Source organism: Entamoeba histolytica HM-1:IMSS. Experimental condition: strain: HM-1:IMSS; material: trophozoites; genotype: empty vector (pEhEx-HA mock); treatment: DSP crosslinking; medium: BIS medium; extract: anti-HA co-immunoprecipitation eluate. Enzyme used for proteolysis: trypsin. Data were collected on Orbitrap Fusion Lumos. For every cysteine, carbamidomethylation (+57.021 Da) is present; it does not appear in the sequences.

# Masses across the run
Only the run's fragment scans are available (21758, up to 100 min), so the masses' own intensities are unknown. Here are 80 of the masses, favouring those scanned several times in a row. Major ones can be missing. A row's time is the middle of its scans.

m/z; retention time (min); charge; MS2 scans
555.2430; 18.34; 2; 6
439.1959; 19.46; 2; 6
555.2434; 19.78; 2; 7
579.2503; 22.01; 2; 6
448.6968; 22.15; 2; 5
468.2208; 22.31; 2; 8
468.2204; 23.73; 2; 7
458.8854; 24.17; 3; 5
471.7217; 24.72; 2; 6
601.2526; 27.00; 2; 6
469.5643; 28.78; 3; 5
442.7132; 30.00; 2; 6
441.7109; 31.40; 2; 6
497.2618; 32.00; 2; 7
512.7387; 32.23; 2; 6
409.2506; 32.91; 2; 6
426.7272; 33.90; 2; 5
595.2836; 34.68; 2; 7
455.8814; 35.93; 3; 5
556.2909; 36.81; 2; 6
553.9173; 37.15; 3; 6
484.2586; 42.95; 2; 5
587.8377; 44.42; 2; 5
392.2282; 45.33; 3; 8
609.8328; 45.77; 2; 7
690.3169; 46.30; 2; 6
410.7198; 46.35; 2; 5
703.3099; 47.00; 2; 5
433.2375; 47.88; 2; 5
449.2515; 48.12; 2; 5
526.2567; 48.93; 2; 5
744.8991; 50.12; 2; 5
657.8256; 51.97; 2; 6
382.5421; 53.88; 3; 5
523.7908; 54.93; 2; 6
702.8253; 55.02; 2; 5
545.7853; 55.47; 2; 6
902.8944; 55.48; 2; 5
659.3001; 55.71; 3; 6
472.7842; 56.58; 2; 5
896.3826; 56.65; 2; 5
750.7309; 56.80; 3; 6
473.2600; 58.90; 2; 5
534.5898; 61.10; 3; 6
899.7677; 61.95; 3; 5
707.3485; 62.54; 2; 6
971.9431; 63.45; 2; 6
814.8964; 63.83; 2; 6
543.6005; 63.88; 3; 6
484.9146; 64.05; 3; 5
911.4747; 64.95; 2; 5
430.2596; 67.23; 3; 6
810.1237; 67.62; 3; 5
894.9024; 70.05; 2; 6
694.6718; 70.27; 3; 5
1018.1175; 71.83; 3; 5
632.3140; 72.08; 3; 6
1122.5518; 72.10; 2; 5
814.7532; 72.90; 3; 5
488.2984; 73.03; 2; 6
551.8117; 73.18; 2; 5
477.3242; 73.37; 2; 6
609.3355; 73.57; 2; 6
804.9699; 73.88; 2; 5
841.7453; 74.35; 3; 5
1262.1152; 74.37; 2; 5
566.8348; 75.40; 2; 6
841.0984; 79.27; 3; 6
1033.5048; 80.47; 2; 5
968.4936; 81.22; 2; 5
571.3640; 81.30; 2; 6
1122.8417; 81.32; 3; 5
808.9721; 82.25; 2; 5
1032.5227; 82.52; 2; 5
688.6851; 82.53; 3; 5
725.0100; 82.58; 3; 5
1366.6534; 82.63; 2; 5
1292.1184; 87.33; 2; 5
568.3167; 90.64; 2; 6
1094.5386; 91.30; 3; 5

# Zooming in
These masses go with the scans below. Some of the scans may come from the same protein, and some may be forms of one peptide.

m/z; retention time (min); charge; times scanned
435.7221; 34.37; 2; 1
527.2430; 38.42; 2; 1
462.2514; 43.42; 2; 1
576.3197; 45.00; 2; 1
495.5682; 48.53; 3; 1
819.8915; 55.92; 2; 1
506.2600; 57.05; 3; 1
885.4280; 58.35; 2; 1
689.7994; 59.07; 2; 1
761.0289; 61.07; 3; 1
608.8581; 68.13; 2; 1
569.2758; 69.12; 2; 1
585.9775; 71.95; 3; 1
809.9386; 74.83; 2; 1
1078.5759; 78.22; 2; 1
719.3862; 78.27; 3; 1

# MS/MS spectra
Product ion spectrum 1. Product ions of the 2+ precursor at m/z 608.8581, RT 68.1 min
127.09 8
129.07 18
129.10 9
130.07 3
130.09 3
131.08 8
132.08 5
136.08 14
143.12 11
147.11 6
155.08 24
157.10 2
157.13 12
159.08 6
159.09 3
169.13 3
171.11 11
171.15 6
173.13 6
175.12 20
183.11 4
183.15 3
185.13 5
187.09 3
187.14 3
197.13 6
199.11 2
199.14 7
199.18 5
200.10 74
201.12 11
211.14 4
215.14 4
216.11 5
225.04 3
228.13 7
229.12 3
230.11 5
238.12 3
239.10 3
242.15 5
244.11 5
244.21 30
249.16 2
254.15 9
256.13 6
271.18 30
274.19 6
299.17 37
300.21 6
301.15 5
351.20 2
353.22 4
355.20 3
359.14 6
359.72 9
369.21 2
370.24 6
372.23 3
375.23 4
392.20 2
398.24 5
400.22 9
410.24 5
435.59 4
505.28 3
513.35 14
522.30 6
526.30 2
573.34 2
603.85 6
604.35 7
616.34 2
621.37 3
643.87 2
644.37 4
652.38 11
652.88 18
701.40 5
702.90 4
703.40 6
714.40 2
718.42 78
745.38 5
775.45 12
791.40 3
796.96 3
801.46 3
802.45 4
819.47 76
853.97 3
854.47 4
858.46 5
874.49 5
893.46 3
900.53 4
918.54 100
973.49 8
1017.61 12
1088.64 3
Matches:
#1 GAAVVTPVFSLR [secure, 99%]
From: 4-alpha-glucanotransferase (EHI_148560, C4LT26)
Peak annotations:
m/z 175.12: y1
m/z 375.23: y3
m/z 522.30: y4
m/z 621.37: y5
m/z 718.42: y6
m/z 359.72: y6(2+)
m/z 819.47: y7
m/z 410.24: y7(2+)
m/z 918.54: y8
m/z 1017.61: y9
m/z 1088.64: y10
m/z 129.07: b2
m/z 200.10: b3
m/z 299.17: b4
m/z 398.24: b5
m/z 271.18: y2-NH3
m/z 505.28: y4-NH3
m/z 701.40: y6-NH3
m/z 351.20: y6-NH3(2+)
m/z 801.46: y7-H2O
m/z 802.45: y7-NH3
m/z 900.53: y8-H2O
m/z 370.24: a5
m/z 143.12: AV-CO internal
m/z 169.13: PV-CO internal
m/z 171.11: AV internal
m/z 171.15: VV-CO internal
m/z 173.13: VT-CO internal
m/z 183.11: VT-H2O internal
m/z 197.13: PV internal
m/z 199.11: TP internal
m/z 199.14: VV internal
m/z 201.12: VT internal
m/z 242.15: AAV internal

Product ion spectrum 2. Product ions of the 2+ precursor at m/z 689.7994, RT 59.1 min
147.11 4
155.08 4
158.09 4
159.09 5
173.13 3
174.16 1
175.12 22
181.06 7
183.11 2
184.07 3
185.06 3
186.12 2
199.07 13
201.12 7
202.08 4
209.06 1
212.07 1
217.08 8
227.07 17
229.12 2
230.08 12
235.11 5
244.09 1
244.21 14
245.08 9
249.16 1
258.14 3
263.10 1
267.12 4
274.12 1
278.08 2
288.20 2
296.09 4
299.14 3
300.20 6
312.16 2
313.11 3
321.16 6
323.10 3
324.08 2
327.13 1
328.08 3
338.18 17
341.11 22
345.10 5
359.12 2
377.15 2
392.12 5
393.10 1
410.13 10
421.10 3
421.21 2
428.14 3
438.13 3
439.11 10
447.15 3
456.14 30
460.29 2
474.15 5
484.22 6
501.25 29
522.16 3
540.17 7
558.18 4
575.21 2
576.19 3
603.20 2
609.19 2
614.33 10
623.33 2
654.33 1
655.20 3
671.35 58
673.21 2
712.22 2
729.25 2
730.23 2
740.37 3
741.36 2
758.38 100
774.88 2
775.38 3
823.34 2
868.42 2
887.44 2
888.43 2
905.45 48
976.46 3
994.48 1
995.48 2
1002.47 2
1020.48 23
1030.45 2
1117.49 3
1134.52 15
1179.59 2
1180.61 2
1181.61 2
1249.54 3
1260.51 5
Matches:
#1 EDNDFSGLYYR [secure, 99%]
From: 4-alpha-glucanotransferase (EHI_148560, C4LT26)
Peak annotations:
m/z 175.12: y1
m/z 338.18: y2
m/z 501.25: y3
m/z 614.33: y4
m/z 671.35: y5
m/z 758.38: y6
m/z 905.45: y7
m/z 1020.48: y8
m/z 1134.52: y9
m/z 1249.54: y10
m/z 245.08: b2
m/z 359.12: b3
m/z 474.15: b4
m/z 158.09: y1-NH3
m/z 321.16: y2-NH3
m/z 484.22: y3-NH3
m/z 654.33: y5-NH3
m/z 740.37: y6-H2O
m/z 887.44: y7-H2O
m/z 888.43: y7-NH3
m/z 1002.47: y8-H2O
m/z 1117.49: y9-NH3
m/z 227.07: b2-H2O
m/z 341.11: b3-H2O
m/z 456.14: b4-H2O
m/z 603.20: b5-H2O
m/z 217.08: a2
m/z 202.08: DN-CO internal
m/z 230.08: DN internal
m/z 235.11: FS internal
m/z 258.14: SGL internal
m/z 263.10: DF internal
m/z 299.14: YY-CO internal
m/z 327.13: YY internal
m/z 345.10: DND internal
m/z 377.15: NDF internal
m/z 421.21: SGLY internal

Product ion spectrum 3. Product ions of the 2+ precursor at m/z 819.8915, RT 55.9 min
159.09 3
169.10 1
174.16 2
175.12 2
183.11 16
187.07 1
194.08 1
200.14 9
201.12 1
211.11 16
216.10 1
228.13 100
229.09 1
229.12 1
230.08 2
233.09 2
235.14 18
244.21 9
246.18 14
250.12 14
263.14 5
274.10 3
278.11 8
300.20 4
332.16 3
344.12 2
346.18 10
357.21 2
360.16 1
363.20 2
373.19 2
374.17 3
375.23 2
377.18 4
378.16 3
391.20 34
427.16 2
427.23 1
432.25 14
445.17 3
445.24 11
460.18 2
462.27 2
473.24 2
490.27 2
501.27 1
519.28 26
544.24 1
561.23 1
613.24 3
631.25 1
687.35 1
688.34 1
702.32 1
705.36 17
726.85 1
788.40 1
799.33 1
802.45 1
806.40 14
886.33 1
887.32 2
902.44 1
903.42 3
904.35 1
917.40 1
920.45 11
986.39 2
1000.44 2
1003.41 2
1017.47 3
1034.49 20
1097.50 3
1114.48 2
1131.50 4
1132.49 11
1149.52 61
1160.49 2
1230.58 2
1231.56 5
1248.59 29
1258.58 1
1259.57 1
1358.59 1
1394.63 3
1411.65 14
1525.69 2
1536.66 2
Matches:
#1 LNYVDNNTWSGEVK [secure, 99%]
From: 4-alpha-glucanotransferase (EHI_148560, C4LT26)
Peak annotations:
m/z 246.18: y2
m/z 375.23: y3
m/z 432.25: y4
m/z 519.28: y5
m/z 705.36: y6
m/z 806.40: y7
m/z 920.45: y8
m/z 1034.49: y9
m/z 1149.52: y10
m/z 1248.59: y11
m/z 1411.65: y12
m/z 1525.69: y13
m/z 228.13: b2
m/z 391.20: b3
m/z 490.27: b4
m/z 357.21: y3-H2O
m/z 501.27: y5-H2O
m/z 687.35: y6-H2O
m/z 788.40: y7-H2O
m/z 902.44: y8-H2O
m/z 903.42: y8-NH3
m/z 1017.47: y9-NH3
m/z 1131.50: y10-H2O
m/z 1132.49: y10-NH3
m/z 1230.58: y11-H2O
m/z 1231.56: y11-NH3
m/z 1394.63: y12-NH3
m/z 211.11: b2-NH3
m/z 373.19: b3-H2O
m/z 374.17: b3-NH3
m/z 473.24: b4-NH3
m/z 702.32: b6-NH3
m/z 917.40: b8-NH3
m/z 200.14: a2
m/z 363.20: a3
m/z 462.27: a4
m/z 187.07: GE internal
m/z 201.12: EV-CO internal
m/z 216.10: NT internal
m/z 229.09: NN internal
m/z 229.12: EV internal
m/z 230.08: DN internal
m/z 235.14: YV-CO internal
m/z 250.12: NY-CO internal
m/z 263.14: YV internal
m/z 274.10: SGE internal
m/z 278.11: NY internal
m/z 344.12: DNN internal
m/z 377.18: NYV internal
m/z 378.16: YVD internal
m/z 445.17: DNNT internal
m/z 460.18: WSGE internal
m/z 159.09: W immonium

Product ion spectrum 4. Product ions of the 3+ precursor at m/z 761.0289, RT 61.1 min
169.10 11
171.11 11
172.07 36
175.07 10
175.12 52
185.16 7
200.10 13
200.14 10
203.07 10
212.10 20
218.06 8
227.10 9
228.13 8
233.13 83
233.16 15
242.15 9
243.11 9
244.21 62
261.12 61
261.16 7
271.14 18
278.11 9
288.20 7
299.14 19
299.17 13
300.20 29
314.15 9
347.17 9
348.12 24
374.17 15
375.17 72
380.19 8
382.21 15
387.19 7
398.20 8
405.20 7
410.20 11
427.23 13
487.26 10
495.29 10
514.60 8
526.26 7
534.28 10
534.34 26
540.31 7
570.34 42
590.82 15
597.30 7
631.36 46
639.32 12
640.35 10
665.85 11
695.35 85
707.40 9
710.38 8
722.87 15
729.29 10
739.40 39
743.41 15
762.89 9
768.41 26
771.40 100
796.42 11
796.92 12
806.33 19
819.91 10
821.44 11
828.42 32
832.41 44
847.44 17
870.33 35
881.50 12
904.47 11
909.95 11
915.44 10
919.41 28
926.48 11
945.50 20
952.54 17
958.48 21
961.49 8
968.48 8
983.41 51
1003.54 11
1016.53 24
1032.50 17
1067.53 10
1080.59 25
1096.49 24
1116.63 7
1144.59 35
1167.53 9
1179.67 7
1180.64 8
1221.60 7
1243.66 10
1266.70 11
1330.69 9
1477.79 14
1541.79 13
Matches:
#1 DSYPYNPNSVQALHPM(ox)YLR [secure, 99%]
From: 4-alpha-glucanotransferase (EHI_148560, C4LT26)
Peak annotations:
m/z 175.12: y1
m/z 288.20: y2
m/z 695.35: y5
m/z 832.41: y6
m/z 945.50: y7
m/z 1016.53: y8
m/z 1144.59: y9
m/z 1243.66: y10
m/z 1330.69: y11
m/z 665.85: y11(2+)
m/z 722.87: y12(2+)
m/z 1541.79: y13
m/z 771.40: y13(2+)
m/z 828.42: y14(2+)
m/z 909.95: y15(2+)
m/z 958.48: y16(2+)
m/z 639.32: y16(3+)
m/z 203.07: b2
m/z 631.36: y5-CH4SO
m/z 768.41: y6-CH4SO
m/z 881.50: y7-CH4SO
m/z 952.54: y8-CH4SO
m/z 1080.59: y9-CH4SO
m/z 1179.67: y10-CH4SO
m/z 1266.70: y11-CH4SO
m/z 1477.79: y13-CH4SO
m/z 739.40: y13-CH4SO(2+)
m/z 762.89: y13-NH3(2+)
m/z 796.42: y14-CH4SO(2+)
m/z 819.91: y14-NH3(2+)
m/z 926.48: y16-CH4SO(2+)
m/z 348.12: b3-H2O
m/z 175.07: a2
m/z 299.14: PNS internal
m/z 299.17: VQA internal
m/z 375.17: PYN internal
m/z 398.20: PNSV internal
m/z 526.26: PNSVQ internal
m/z 597.30: PNSVQA internal
m/z 796.92: y14-CH4SO(2+)+i

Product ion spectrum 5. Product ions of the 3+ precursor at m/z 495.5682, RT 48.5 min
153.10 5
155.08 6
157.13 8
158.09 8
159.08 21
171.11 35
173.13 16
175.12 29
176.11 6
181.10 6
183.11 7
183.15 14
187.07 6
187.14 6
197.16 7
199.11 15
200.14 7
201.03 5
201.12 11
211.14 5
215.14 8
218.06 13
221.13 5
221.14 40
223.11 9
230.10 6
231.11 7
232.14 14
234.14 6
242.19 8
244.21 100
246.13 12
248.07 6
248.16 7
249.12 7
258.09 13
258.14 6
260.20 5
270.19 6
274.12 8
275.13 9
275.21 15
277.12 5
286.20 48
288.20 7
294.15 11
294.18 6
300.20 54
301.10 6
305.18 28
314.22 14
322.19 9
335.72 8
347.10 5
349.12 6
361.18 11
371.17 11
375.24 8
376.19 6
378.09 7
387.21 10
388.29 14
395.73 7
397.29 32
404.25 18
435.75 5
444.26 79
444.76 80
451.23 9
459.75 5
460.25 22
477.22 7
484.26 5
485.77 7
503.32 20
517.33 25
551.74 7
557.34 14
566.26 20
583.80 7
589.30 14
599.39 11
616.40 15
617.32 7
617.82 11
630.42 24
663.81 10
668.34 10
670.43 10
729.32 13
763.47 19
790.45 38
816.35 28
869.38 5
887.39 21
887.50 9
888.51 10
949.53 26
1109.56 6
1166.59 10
Matches:
#1 ASCGCGEFLDLKK [probable, 90%]
From: 4-alpha-glucanotransferase (EHI_148560, C4LT26)
Peak annotations:
m/z 275.21: y2
m/z 388.29: y3
m/z 503.32: y4
m/z 616.40: y5
m/z 763.47: y6
m/z 949.53: y8
m/z 1109.56: y9
m/z 1166.59: y10
m/z 583.80: y10(2+)
m/z 663.81: y11(2+)
m/z 159.08: b2
m/z 301.10: b3-H2O
Further peaks fit a co-eluting peptide: TPCLLVGTK, charge 2, m/z 494.78; its peaks: b2 199.11, y2 248.16, y3 305.18, y4 404.25, y5 517.33, y6 630.42, y7 790.45, y8 887.50

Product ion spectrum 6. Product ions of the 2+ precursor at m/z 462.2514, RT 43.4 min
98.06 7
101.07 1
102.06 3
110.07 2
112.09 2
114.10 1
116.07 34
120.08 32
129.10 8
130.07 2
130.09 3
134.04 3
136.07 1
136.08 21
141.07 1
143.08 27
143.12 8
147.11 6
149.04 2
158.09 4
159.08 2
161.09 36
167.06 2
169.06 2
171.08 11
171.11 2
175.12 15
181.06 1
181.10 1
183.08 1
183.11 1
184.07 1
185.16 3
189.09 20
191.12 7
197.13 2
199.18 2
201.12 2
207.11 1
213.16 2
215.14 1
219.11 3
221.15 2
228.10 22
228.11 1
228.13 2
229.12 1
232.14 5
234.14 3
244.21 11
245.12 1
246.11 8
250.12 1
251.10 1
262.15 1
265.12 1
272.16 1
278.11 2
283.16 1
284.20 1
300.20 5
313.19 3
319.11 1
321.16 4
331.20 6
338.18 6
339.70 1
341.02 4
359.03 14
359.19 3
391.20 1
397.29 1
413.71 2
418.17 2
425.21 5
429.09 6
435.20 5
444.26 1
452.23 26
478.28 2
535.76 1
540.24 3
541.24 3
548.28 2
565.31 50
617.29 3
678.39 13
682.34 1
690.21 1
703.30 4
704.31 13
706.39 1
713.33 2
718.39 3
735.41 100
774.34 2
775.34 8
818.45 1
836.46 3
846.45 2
Matches:
#1 STGLINYR [secure, 99%]
From: 4-alpha-glucanotransferase (EHI_148560, C4LT26)
Peak annotations:
m/z 175.12: y1
m/z 338.18: y2
m/z 452.23: y3
m/z 565.31: y4
m/z 283.16: y4(2+)
m/z 678.39: y5
m/z 339.70: y5(2+)
m/z 735.41: y6
m/z 836.46: y7
m/z 189.09: b2
m/z 246.11: b3
m/z 359.19: b4
m/z 158.09: y1-NH3
m/z 321.16: y2-NH3
m/z 435.20: y3-NH3
m/z 548.28: y4-NH3
m/z 718.39: y6-NH3
m/z 818.45: y7-H2O
m/z 171.08: b2-H2O
m/z 228.10: b3-H2O
m/z 161.09: a2
m/z 331.20: a4
m/z 141.07: TG-H2O internal
m/z 143.12: GL-CO internal
m/z 159.08: TG internal
m/z 171.11: GL internal
m/z 228.13: IN internal
m/z 250.12: NY-CO internal
m/z 272.16: TGL internal
m/z 278.11: NY internal
m/z 284.20: GLI internal
m/z 391.20: INY internal
m/z 112.09: R-NH3 immonium
m/z 136.08: Y immonium
Further peaks fit a co-eluting peptide: FAYDSYR, charge 2, m/z 461.21; its peaks: b2 219.11, y3 425.21, y4 540.24, y5 703.30, y6 774.34

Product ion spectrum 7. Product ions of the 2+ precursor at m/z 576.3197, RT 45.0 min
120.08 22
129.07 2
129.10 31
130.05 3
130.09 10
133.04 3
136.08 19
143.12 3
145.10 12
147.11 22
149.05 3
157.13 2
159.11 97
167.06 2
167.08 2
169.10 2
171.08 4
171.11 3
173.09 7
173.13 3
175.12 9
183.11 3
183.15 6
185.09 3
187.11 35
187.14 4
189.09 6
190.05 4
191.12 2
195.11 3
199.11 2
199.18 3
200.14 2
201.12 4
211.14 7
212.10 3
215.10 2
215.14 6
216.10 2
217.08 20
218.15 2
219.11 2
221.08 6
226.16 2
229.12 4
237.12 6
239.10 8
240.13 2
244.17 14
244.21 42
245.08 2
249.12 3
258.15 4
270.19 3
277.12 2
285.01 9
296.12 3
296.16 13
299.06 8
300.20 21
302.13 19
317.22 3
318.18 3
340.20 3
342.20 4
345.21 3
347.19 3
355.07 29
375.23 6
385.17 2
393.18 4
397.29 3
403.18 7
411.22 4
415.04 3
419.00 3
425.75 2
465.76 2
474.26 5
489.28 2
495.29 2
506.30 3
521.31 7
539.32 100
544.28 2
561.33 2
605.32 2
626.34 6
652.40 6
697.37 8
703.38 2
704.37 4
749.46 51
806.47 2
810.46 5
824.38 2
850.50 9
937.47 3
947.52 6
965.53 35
Matches:
#1 SVDTPLPPTPK [secure, 99%]
From: 4-alpha-glucanotransferase (EHI_148560, C4LT26)
Peak annotations:
m/z 147.11: y1
m/z 244.17: y2
m/z 345.21: y3
m/z 539.32: y5
m/z 652.40: y6
m/z 749.46: y7
m/z 375.23: y7(2+)
m/z 850.50: y8
m/z 425.75: y8(2+)
m/z 965.53: y9
m/z 187.11: b2
m/z 302.13: b3
m/z 403.18: b4
m/z 129.10: y1-H2O
m/z 130.09: y1-NH3
m/z 226.16: y2-H2O
m/z 521.31: y5-H2O
m/z 947.52: y9-H2O
m/z 474.26: y9-H2O(2+)
m/z 169.10: b2-H2O
m/z 385.17: b4-H2O
m/z 159.11: a2
m/z 171.11: TP-CO internal
m/z 183.15: PL-CO internal
m/z 189.09: DT-CO internal
m/z 195.11: PP internal
m/z 199.11: TP internal
m/z 211.14: PL internal
m/z 215.10: VD internal
m/z 217.08: DT internal
m/z 296.16: PPT internal
m/z 506.30: PLPPT internal

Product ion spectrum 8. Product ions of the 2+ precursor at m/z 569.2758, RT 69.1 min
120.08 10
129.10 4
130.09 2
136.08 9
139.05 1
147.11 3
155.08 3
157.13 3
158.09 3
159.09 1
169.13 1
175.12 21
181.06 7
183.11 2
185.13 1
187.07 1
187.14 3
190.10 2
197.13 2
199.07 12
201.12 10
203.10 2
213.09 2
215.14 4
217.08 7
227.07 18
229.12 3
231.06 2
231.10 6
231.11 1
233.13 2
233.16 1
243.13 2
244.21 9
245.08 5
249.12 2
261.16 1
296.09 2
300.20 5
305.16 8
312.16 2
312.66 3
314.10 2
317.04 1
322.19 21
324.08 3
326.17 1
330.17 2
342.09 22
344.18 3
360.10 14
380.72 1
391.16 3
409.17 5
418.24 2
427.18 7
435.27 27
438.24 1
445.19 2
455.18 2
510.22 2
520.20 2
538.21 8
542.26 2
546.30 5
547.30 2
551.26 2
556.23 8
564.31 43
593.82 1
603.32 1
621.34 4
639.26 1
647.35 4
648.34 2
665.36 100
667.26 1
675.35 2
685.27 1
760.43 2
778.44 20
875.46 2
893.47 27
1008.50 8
Matches:
#1 EDDLTEIFR [secure, 99%]
From: 4-alpha-glucanotransferase (EHI_148560, C4LT26)
Peak annotations:
m/z 175.12: y1
m/z 322.19: y2
m/z 435.27: y3
m/z 564.31: y4
m/z 665.36: y5
m/z 778.44: y6
m/z 893.47: y7
m/z 1008.50: y8
m/z 245.08: b2
m/z 360.10: b3
m/z 158.09: y1-NH3
m/z 305.16: y2-NH3
m/z 418.24: y3-NH3
m/z 546.30: y4-H2O
m/z 647.35: y5-H2O
m/z 760.43: y6-H2O
m/z 380.72: y6-H2O(2+)
m/z 875.46: y7-H2O
m/z 438.24: y7-H2O(2+)
m/z 227.07: b2-H2O
m/z 342.09: b3-H2O
m/z 455.18: b4-H2O
m/z 556.23: b5-H2O
m/z 685.27: b6-H2O
m/z 217.08: a2
m/z 187.14: LT-CO internal
m/z 197.13: LT-H2O internal
m/z 201.12: DL-CO internal
m/z 203.10: TE-CO internal
m/z 213.09: TE-H2O internal
m/z 215.14: LT internal
m/z 229.12: DL internal
m/z 231.06: DD internal
m/z 231.10: TE internal
m/z 233.16: IF-CO internal
m/z 243.13: EI internal
m/z 261.16: IF internal
m/z 312.16: DLT-H2O internal
m/z 326.17: LTE-H2O internal
m/z 330.17: DLT internal
m/z 344.18: LTE internal
m/z 445.19: DDLT internal
m/z 120.08: F immonium

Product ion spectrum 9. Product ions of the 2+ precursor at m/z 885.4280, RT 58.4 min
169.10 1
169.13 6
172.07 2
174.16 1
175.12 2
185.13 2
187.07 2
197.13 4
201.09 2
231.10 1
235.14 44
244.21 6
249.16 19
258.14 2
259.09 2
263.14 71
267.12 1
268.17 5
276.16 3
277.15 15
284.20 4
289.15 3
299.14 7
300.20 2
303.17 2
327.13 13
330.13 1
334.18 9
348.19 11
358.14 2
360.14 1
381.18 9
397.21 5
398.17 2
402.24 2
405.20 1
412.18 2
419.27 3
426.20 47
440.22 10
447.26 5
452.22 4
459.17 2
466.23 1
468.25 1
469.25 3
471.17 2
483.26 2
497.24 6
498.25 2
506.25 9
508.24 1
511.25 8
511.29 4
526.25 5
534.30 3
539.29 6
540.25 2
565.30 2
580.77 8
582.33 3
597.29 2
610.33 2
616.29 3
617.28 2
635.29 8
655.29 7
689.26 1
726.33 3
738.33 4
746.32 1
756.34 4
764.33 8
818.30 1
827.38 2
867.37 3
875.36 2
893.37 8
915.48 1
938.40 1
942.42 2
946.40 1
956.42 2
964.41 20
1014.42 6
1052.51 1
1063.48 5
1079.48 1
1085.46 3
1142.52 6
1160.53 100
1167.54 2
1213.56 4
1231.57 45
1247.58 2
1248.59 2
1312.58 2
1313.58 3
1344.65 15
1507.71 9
Matches:
#1 VYYIAPVAEEETEEK [secure, 99%]
From: 4-alpha-glucanotransferase (EHI_148560, C4LT26)
Peak annotations:
m/z 276.16: y2
m/z 405.20: y3
m/z 506.25: y4
m/z 635.29: y5
m/z 764.33: y6
m/z 893.37: y7
m/z 964.41: y8
m/z 1063.48: y9
m/z 1160.53: y10
m/z 580.77: y10(2+)
m/z 1231.57: y11
m/z 616.29: y11(2+)
m/z 1344.65: y12
m/z 1507.71: y13
m/z 263.14: b2
m/z 426.20: b3
m/z 539.29: b4
m/z 610.33: b5
m/z 258.14: y2-H2O
m/z 617.28: y5-H2O
m/z 746.32: y6-H2O
m/z 875.36: y7-H2O
m/z 946.40: y8-H2O
m/z 1142.52: y10-H2O
m/z 1213.56: y11-H2O
m/z 827.38: y14-NH3(2+)
m/z 235.14: a2
m/z 511.29: a4
m/z 582.33: a5
m/z 169.10: AP internal
m/z 169.13: PV-CO internal
m/z 185.13: IA internal
m/z 197.13: PV internal
m/z 201.09: AE internal
m/z 231.10: ET internal
m/z 249.16: YI-CO internal
m/z 259.09: EE internal
m/z 268.17: APV internal
m/z 277.15: YI internal
m/z 299.14: YY-CO internal
m/z 327.13: YY internal
m/z 330.13: AEE internal
m/z 348.19: YIA internal
m/z 360.14: EET internal
m/z 397.21: PVAE internal
m/z 440.22: YYI internal
m/z 459.17: AEEE internal
m/z 511.25: YYIA internal
m/z 526.25: PVAEE internal
m/z 655.29: PVAEEE internal

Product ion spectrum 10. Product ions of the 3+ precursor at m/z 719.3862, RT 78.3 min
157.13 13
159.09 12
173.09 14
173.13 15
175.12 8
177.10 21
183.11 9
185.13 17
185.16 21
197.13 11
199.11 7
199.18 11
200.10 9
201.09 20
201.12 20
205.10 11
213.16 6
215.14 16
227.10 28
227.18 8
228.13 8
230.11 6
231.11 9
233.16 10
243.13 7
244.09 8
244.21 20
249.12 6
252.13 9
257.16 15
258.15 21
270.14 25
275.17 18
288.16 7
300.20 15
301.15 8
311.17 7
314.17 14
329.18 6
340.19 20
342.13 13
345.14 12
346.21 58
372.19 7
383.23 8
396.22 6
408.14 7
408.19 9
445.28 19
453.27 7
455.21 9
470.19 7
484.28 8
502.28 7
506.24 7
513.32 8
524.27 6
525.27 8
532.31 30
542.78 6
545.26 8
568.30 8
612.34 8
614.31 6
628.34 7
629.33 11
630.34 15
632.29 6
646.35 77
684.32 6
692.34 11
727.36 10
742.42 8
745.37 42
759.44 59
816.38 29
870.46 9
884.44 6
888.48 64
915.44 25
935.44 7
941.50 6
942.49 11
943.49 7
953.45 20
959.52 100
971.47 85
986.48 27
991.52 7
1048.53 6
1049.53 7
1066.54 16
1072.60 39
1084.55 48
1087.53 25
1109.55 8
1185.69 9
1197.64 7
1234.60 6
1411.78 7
Matches:
#1 LSSLTQDPEILAEINSVAQK [secure, 99%]
From: 4-alpha-glucanotransferase (EHI_148560, C4LT26)
Peak annotations:
m/z 275.17: y2
m/z 346.21: y3
m/z 445.28: y4
m/z 532.31: y5
m/z 646.35: y6
m/z 759.44: y7
m/z 888.48: y8
m/z 959.52: y9
m/z 1072.60: y10
m/z 1185.69: y11
m/z 1411.78: y13
m/z 201.12: b2
m/z 288.16: b3
m/z 502.28: b5
m/z 630.34: b6
m/z 745.37: b7
m/z 971.47: b9
m/z 1084.55: b10
m/z 1197.64: b11
m/z 257.16: y2-H2O
m/z 258.15: y2-NH3
m/z 329.18: y3-NH3
m/z 628.34: y6-H2O
m/z 629.33: y6-NH3
m/z 870.46: y8-H2O
m/z 941.50: y9-H2O
m/z 942.49: y9-NH3
m/z 183.11: b2-H2O
m/z 270.14: b3-H2O
m/z 383.23: b4-H2O
m/z 484.28: b5-H2O
m/z 612.34: b6-H2O
m/z 727.36: b7-H2O
m/z 953.45: b9-H2O
m/z 1066.54: b10-H2O
m/z 173.13: a2
m/z 157.13: LA-CO internal
m/z 173.09: AE-CO internal
m/z 185.13: LA internal
m/z 197.13: LT-H2O internal
m/z 199.11: PE-CO internal
m/z 199.18: IL-CO internal
m/z 200.10: AQ internal
m/z 201.09: AE internal
m/z 215.14: LT internal
m/z 227.10: PE internal
m/z 227.18: IL internal
m/z 228.13: IN internal
m/z 230.11: TQ internal
m/z 243.13: EI internal
m/z 244.09: QD internal
m/z 301.15: NSV internal
m/z 314.17: LAE internal
m/z 340.19: PEI internal
m/z 342.13: DPE internal
m/z 345.14: TQD internal
m/z 372.19: NSVA internal
m/z 453.27: PEIL internal
m/z 455.21: DPEI internal
m/z 470.19: QDPE internal

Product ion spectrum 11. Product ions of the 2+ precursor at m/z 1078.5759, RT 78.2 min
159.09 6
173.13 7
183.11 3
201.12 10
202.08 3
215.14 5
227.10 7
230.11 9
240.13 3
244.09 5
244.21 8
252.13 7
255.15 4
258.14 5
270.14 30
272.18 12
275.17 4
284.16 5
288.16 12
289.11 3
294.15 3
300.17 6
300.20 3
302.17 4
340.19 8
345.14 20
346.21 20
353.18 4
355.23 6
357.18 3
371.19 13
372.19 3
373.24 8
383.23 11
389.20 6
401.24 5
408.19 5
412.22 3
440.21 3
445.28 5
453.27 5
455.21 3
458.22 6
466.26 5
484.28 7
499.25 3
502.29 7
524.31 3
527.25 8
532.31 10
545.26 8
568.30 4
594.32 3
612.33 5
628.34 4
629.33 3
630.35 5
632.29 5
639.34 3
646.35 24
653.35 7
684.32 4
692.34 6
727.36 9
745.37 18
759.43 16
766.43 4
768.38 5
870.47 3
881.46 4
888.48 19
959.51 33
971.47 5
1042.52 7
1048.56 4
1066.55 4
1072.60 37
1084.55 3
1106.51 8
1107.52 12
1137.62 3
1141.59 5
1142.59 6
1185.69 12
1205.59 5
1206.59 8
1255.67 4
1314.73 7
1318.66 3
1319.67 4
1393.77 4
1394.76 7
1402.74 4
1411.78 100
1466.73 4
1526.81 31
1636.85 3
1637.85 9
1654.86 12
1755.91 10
Same neutral mass as scan 10, in a different charge state and at about the same time. Shared peaks include that scan's y5, y6, y7, y8, y9, y10, y11 and y13.
Matches:
#1 LSSLTQDPEILAEINSVAQK [secure, 99%]
From: 4-alpha-glucanotransferase (EHI_148560, C4LT26)
Peak annotations:
m/z 275.17: y2
m/z 346.21: y3
m/z 445.28: y4
m/z 532.31: y5
m/z 646.35: y6
m/z 759.43: y7
m/z 888.48: y8
m/z 959.51: y9
m/z 1072.60: y10
m/z 1185.69: y11
m/z 1314.73: y12
m/z 1411.78: y13
m/z 1526.81: y14
m/z 1654.86: y15
m/z 1755.91: y16
m/z 201.12: b2
m/z 288.16: b3
m/z 401.24: b4
m/z 502.29: b5
m/z 630.35: b6
m/z 745.37: b7
m/z 971.47: b9
m/z 1084.55: b10
m/z 258.14: y2-NH3
m/z 628.34: y6-H2O
m/z 629.33: y6-NH3
m/z 870.47: y8-H2O
m/z 1393.77: y13-H2O
m/z 1394.76: y13-NH3
m/z 1636.85: y15-H2O
m/z 1637.85: y15-NH3
m/z 183.11: b2-H2O
m/z 270.14: b3-H2O
m/z 383.23: b4-H2O
m/z 484.28: b5-H2O
m/z 612.33: b6-H2O
m/z 727.36: b7-H2O
m/z 173.13: a2
m/z 373.24: a4
m/z 202.08: NS internal
m/z 215.14: LT internal
m/z 227.10: PE internal
m/z 230.11: TQ internal
m/z 244.09: QD internal
m/z 284.16: SLT-H2O internal
m/z 302.17: SLT internal
m/z 340.19: PEI internal
m/z 345.14: TQD internal
m/z 357.18: EIN internal
m/z 372.19: NSVA internal
m/z 389.20: SSLT internal
m/z 453.27: PEIL internal
m/z 455.21: DPEI internal
m/z 458.22: LTQD internal
m/z 524.31: PEILA internal
m/z 653.35: PEILAE internal

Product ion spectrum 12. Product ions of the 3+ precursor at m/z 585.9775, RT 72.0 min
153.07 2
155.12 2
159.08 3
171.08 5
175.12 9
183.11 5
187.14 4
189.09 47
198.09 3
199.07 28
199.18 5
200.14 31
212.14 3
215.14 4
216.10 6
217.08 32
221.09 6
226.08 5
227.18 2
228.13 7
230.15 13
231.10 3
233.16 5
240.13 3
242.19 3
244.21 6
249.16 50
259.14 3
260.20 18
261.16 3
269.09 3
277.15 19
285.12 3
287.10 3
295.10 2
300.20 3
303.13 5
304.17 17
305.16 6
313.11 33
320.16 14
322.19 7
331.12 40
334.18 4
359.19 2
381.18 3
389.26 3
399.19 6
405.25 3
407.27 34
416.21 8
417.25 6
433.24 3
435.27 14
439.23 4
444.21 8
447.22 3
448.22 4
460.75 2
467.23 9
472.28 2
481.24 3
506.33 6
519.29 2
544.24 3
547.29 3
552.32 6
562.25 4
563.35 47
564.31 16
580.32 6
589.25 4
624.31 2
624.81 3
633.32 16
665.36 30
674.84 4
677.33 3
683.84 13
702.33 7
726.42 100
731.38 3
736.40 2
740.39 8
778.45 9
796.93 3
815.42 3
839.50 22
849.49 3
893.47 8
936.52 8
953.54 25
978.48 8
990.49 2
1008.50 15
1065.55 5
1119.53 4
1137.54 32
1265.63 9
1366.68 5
Compared with scan 8, the neutral mass is about 618.37 Da heavier. Recurring here: scan 8's y1, y2, y3, y4, y5, y6, y7 and y8. Moved by the same mass: scan 8's b3 to 978.48 (b8 here).
Matches:
#1 YLITKEDDLTEIFR [secure, 99%]
From: 4-alpha-glucanotransferase (EHI_148560, C4LT26)
Peak annotations:
m/z 175.12: y1
m/z 322.19: y2
m/z 435.27: y3
m/z 564.31: y4
m/z 665.36: y5
m/z 778.45: y6
m/z 893.47: y7
m/z 1008.50: y8
m/z 1137.54: y9
m/z 1265.63: y10
m/z 633.32: y10(2+)
m/z 1366.68: y11
m/z 683.84: y11(2+)
m/z 740.39: y12(2+)
m/z 796.93: y13(2+)
m/z 277.15: b2
m/z 978.48: b8
m/z 305.16: y2-NH3
m/z 547.29: y4-NH3
m/z 990.49: y8-H2O
m/z 1119.53: y9-H2O
m/z 624.31: y10-H2O(2+)
m/z 624.81: y10-NH3(2+)
m/z 674.84: y11-H2O(2+)
m/z 731.38: y12-H2O(2+)
m/z 259.14: b2-H2O
m/z 249.16: a2
m/z 359.19: TKE internal
m/z 472.28: ITKE internal
Further peaks fit a co-eluting peptide: DTNIYGVFLK, charge 2, m/z 585.31; its peaks: b2 217.08, y2 260.20, b3 331.12, y3 407.27, b4 444.21, y4 506.33, y5 563.35, y6 726.42, y7 839.50, y8 953.54

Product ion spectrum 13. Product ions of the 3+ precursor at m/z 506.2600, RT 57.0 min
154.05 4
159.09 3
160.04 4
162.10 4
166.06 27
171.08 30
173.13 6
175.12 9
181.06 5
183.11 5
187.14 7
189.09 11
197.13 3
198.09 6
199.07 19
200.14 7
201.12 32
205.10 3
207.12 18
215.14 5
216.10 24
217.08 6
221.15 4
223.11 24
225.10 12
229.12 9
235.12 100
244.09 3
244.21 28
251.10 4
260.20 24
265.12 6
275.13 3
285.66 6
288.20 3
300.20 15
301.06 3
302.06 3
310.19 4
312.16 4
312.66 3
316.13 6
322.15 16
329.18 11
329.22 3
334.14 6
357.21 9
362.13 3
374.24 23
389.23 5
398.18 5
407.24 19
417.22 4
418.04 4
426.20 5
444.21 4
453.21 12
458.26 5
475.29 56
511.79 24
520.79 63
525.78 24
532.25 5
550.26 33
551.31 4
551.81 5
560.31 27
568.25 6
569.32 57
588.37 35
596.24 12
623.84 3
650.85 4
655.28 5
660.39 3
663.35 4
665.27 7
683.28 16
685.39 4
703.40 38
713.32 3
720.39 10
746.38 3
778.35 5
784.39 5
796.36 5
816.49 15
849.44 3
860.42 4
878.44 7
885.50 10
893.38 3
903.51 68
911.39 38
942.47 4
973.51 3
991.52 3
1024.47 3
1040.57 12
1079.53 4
Matches:
#1 ESYPHSLDLTNLK [secure, 99%]
From: 4-alpha-glucanotransferase (EHI_148560, C4LT26)
Peak annotations:
m/z 260.20: y2
m/z 374.24: y3
m/z 475.29: y4
m/z 588.37: y5
m/z 703.40: y6
m/z 816.49: y7
m/z 903.51: y8
m/z 1040.57: y9
m/z 520.79: y9(2+)
m/z 569.32: y10(2+)
m/z 650.85: y11(2+)
m/z 217.08: b2
m/z 357.21: y3-NH3
m/z 458.26: y4-NH3
m/z 685.39: y6-H2O
m/z 885.50: y8-H2O
m/z 511.79: y9-H2O(2+)
m/z 560.31: y10-H2O(2+)
m/z 199.07: b2-H2O
m/z 362.13: b3-H2O
m/z 596.24: b5-H2O
m/z 683.28: b6-H2O
m/z 796.36: b7-H2O
m/z 911.39: b8-H2O
m/z 1024.47: b9-H2O
m/z 189.09: a2
m/z 173.13: SL-CO internal
m/z 183.11: SL-H2O internal
m/z 187.14: LT-CO internal
m/z 197.13: LT-H2O internal
m/z 198.09: TN-H2O internal
m/z 201.12: SL internal
m/z 207.12: PH-CO internal
m/z 215.14: LT internal
m/z 216.10: TN internal
m/z 223.11: SY-CO internal
m/z 225.10: HS internal
m/z 229.12: LD internal
m/z 235.12: PH internal
m/z 251.10: SY internal
m/z 322.15: PHS internal
m/z 329.18: LTN internal
m/z 398.18: YPH internal
m/z 444.21: DLTN internal
m/z 453.21: HSLD internal
m/z 550.26: PHSLD internal
m/z 663.35: PHSLDL internal

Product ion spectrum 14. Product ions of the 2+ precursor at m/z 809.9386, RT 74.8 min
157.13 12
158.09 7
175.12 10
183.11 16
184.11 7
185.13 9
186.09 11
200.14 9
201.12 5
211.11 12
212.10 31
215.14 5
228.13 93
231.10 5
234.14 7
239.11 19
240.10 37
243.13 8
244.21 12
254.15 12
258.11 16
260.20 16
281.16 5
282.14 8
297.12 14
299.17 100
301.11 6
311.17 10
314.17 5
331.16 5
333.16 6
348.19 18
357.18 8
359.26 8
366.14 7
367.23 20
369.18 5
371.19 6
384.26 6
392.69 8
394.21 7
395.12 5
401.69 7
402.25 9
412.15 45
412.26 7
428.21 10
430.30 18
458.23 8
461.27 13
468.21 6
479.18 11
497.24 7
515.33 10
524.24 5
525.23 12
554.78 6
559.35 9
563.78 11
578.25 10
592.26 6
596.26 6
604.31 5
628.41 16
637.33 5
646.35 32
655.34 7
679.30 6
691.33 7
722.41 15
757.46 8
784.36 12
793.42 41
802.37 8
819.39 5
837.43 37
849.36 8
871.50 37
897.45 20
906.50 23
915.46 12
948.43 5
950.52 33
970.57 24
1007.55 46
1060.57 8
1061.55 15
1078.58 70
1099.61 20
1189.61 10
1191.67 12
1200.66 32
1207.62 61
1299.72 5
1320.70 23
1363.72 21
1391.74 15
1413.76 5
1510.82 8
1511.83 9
Matches:
#1 LNALEQIDYEAVLK [secure, 99%]
From: 4-alpha-glucanotransferase (EHI_148560, C4LT26)
Peak annotations:
m/z 260.20: y2
m/z 359.26: y3
m/z 430.30: y4
m/z 559.35: y5
m/z 722.41: y6
m/z 837.43: y7
m/z 950.52: y8
m/z 1078.58: y9
m/z 1207.62: y10
m/z 604.31: y10(2+)
m/z 1320.70: y11
m/z 1391.74: y12
m/z 228.13: b2
m/z 299.17: b3
m/z 412.26: b4
m/z 1060.57: y9-H2O
m/z 1061.55: y9-NH3
m/z 1189.61: y10-H2O
m/z 211.11: b2-NH3
m/z 281.16: b3-H2O
m/z 282.14: b3-NH3
m/z 200.14: a2
m/z 384.26: a4
m/z 314.17: ALE internal
m/z 357.18: QID internal
m/z 371.19: LEQ internal
m/z 428.21: NALE internal
m/z 479.18: DYEA internal
Further peaks fit a co-eluting peptide: EQGDLATLFGQINSK, charge 2, m/z 810.91; its peaks: y2 234.14, b2 258.11, y3 348.19, y4 461.27, y6 646.35, y7 793.42, y8 906.50, y9 1007.55, y11 1191.67, y13 1363.72

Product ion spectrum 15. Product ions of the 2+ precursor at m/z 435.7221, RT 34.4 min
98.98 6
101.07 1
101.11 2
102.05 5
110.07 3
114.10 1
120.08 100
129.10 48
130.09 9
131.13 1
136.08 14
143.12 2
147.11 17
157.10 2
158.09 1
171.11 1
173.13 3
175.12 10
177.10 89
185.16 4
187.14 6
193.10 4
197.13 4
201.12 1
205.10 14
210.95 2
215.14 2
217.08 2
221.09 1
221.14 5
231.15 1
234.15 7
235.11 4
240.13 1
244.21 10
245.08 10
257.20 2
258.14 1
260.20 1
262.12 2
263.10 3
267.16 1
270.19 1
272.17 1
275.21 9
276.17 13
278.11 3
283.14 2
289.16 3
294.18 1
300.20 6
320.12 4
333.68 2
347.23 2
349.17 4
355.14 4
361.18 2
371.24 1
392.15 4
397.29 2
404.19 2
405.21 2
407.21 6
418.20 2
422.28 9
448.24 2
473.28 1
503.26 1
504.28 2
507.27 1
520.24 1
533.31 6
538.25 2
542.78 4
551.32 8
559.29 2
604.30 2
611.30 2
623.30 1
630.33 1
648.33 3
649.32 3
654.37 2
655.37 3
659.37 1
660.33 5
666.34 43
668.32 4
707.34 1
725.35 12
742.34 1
Matches:
#1 GFDEFKK [secure, 99%]
From: 4-alpha-glucanotransferase (EHI_148560, C4LT26)
Peak annotations:
m/z 147.11: y1
m/z 275.21: y2
m/z 422.28: y3
m/z 551.32: y4
m/z 666.34: y5
m/z 333.68: y5(2+)
m/z 407.21: y6(2+)
m/z 205.10: b2
m/z 320.12: b3
m/z 129.10: y1-H2O
m/z 130.09: y1-NH3
m/z 257.20: y2-H2O
m/z 533.31: y4-H2O
m/z 267.16: y4-H2O(2+)
m/z 648.33: y5-H2O
m/z 649.32: y5-NH3
m/z 177.10: a2
m/z 217.08: DE-CO internal
m/z 235.11: FD-CO internal
m/z 245.08: DE internal
m/z 263.10: FD internal
m/z 276.17: FK internal
m/z 392.15: FDE internal
m/z 405.21: EFK internal
m/z 520.24: DEFK internal
m/z 101.11: K immonium
m/z 102.05: E immonium
m/z 120.08: F immonium

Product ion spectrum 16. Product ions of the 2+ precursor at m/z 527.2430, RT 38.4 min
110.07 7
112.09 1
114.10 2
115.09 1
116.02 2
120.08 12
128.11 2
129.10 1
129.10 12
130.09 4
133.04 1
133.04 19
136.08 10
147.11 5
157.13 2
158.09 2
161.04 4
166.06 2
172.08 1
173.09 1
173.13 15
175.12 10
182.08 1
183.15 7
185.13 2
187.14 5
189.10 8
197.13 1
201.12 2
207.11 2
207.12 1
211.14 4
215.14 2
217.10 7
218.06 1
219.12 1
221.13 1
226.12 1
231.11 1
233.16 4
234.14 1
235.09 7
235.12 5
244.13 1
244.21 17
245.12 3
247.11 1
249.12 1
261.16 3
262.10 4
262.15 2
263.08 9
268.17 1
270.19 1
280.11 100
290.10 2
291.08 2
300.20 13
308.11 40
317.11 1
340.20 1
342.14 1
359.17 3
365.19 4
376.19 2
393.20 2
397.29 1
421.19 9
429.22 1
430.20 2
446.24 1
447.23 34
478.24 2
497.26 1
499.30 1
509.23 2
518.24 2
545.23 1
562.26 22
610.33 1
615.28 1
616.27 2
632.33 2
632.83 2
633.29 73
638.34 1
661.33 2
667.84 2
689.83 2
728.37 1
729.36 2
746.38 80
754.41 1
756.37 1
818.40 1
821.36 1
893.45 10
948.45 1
Matches:
#1 CFIADANSR [secure, 99%]
From: 4-alpha-glucanotransferase (EHI_148560, C4LT26)
Peak annotations:
m/z 175.12: y1
m/z 262.15: y2
m/z 376.19: y3
m/z 447.23: y4
m/z 562.26: y5
m/z 633.29: y6
m/z 746.38: y7
m/z 893.45: y8
m/z 308.11: b2
m/z 421.19: b3
m/z 158.09: y1-NH3
m/z 245.12: y2-NH3
m/z 359.17: y3-NH3
m/z 429.22: y4-H2O
m/z 545.23: y5-NH3
m/z 615.28: y6-H2O
m/z 616.27: y6-NH3
m/z 728.37: y7-H2O
m/z 729.36: y7-NH3
m/z 290.10: b2-H2O
m/z 133.04: a1
m/z 280.11: a2
m/z 393.20: a3
m/z 518.24: precursor-H2O(2+)
m/z 157.13: IA-CO internal
m/z 185.13: IA internal
m/z 233.16: FI-CO internal
m/z 261.16: FI internal
m/z 112.09: R-NH3 immonium
m/z 120.08: F immonium

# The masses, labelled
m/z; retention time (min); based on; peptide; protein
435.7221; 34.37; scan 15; GFDEFKK; 4-alpha-glucanotransferase (C4LT26)
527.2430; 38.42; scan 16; CFIADANSR; 4-alpha-glucanotransferase (C4LT26)
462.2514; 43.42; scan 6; STGLINYR; 4-alpha-glucanotransferase (C4LT26)
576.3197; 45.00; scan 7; SVDTPLPPTPK; 4-alpha-glucanotransferase (C4LT26)
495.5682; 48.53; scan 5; ASCGCGEFLDLKK; 4-alpha-glucanotransferase (C4LT26)
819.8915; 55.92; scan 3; LNYVDNNTWSGEVK; 4-alpha-glucanotransferase (C4LT26)
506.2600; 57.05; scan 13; ESYPHSLDLTNLK; 4-alpha-glucanotransferase (C4LT26)
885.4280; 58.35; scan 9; VYYIAPVAEEETEEK; 4-alpha-glucanotransferase (C4LT26)
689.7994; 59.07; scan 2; EDNDFSGLYYR; 4-alpha-glucanotransferase (C4LT26)
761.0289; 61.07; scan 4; DSYPYNPNSVQALHPM(ox)YLR; 4-alpha-glucanotransferase (C4LT26)
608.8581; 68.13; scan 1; GAAVVTPVFSLR; 4-alpha-glucanotransferase (C4LT26)
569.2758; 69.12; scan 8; EDDLTEIFR; 4-alpha-glucanotransferase (C4LT26)
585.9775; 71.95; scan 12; YLITKEDDLTEIFR; 4-alpha-glucanotransferase (C4LT26)
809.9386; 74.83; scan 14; LNALEQIDYEAVLK; 4-alpha-glucanotransferase (C4LT26)
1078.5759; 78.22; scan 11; LSSLTQDPEILAEINSVAQK; 4-alpha-glucanotransferase (C4LT26)
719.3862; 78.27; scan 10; LSSLTQDPEILAEINSVAQK; 4-alpha-glucanotransferase (C4LT26)

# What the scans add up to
- Scans 1, 2, 3, 4, 5, 6, 7, 8, 9, 10, 11, 12, 13, 14, 15 and 16: 15 peptides of 4-alpha-glucanotransferase (EHI_148560, C4LT26). These scans cover residues 29-42, 45-66, 72-84, 194-202, 214-228, 239-261, 264-276, 305-357, 376-382 and 400-410 of its 898 residues.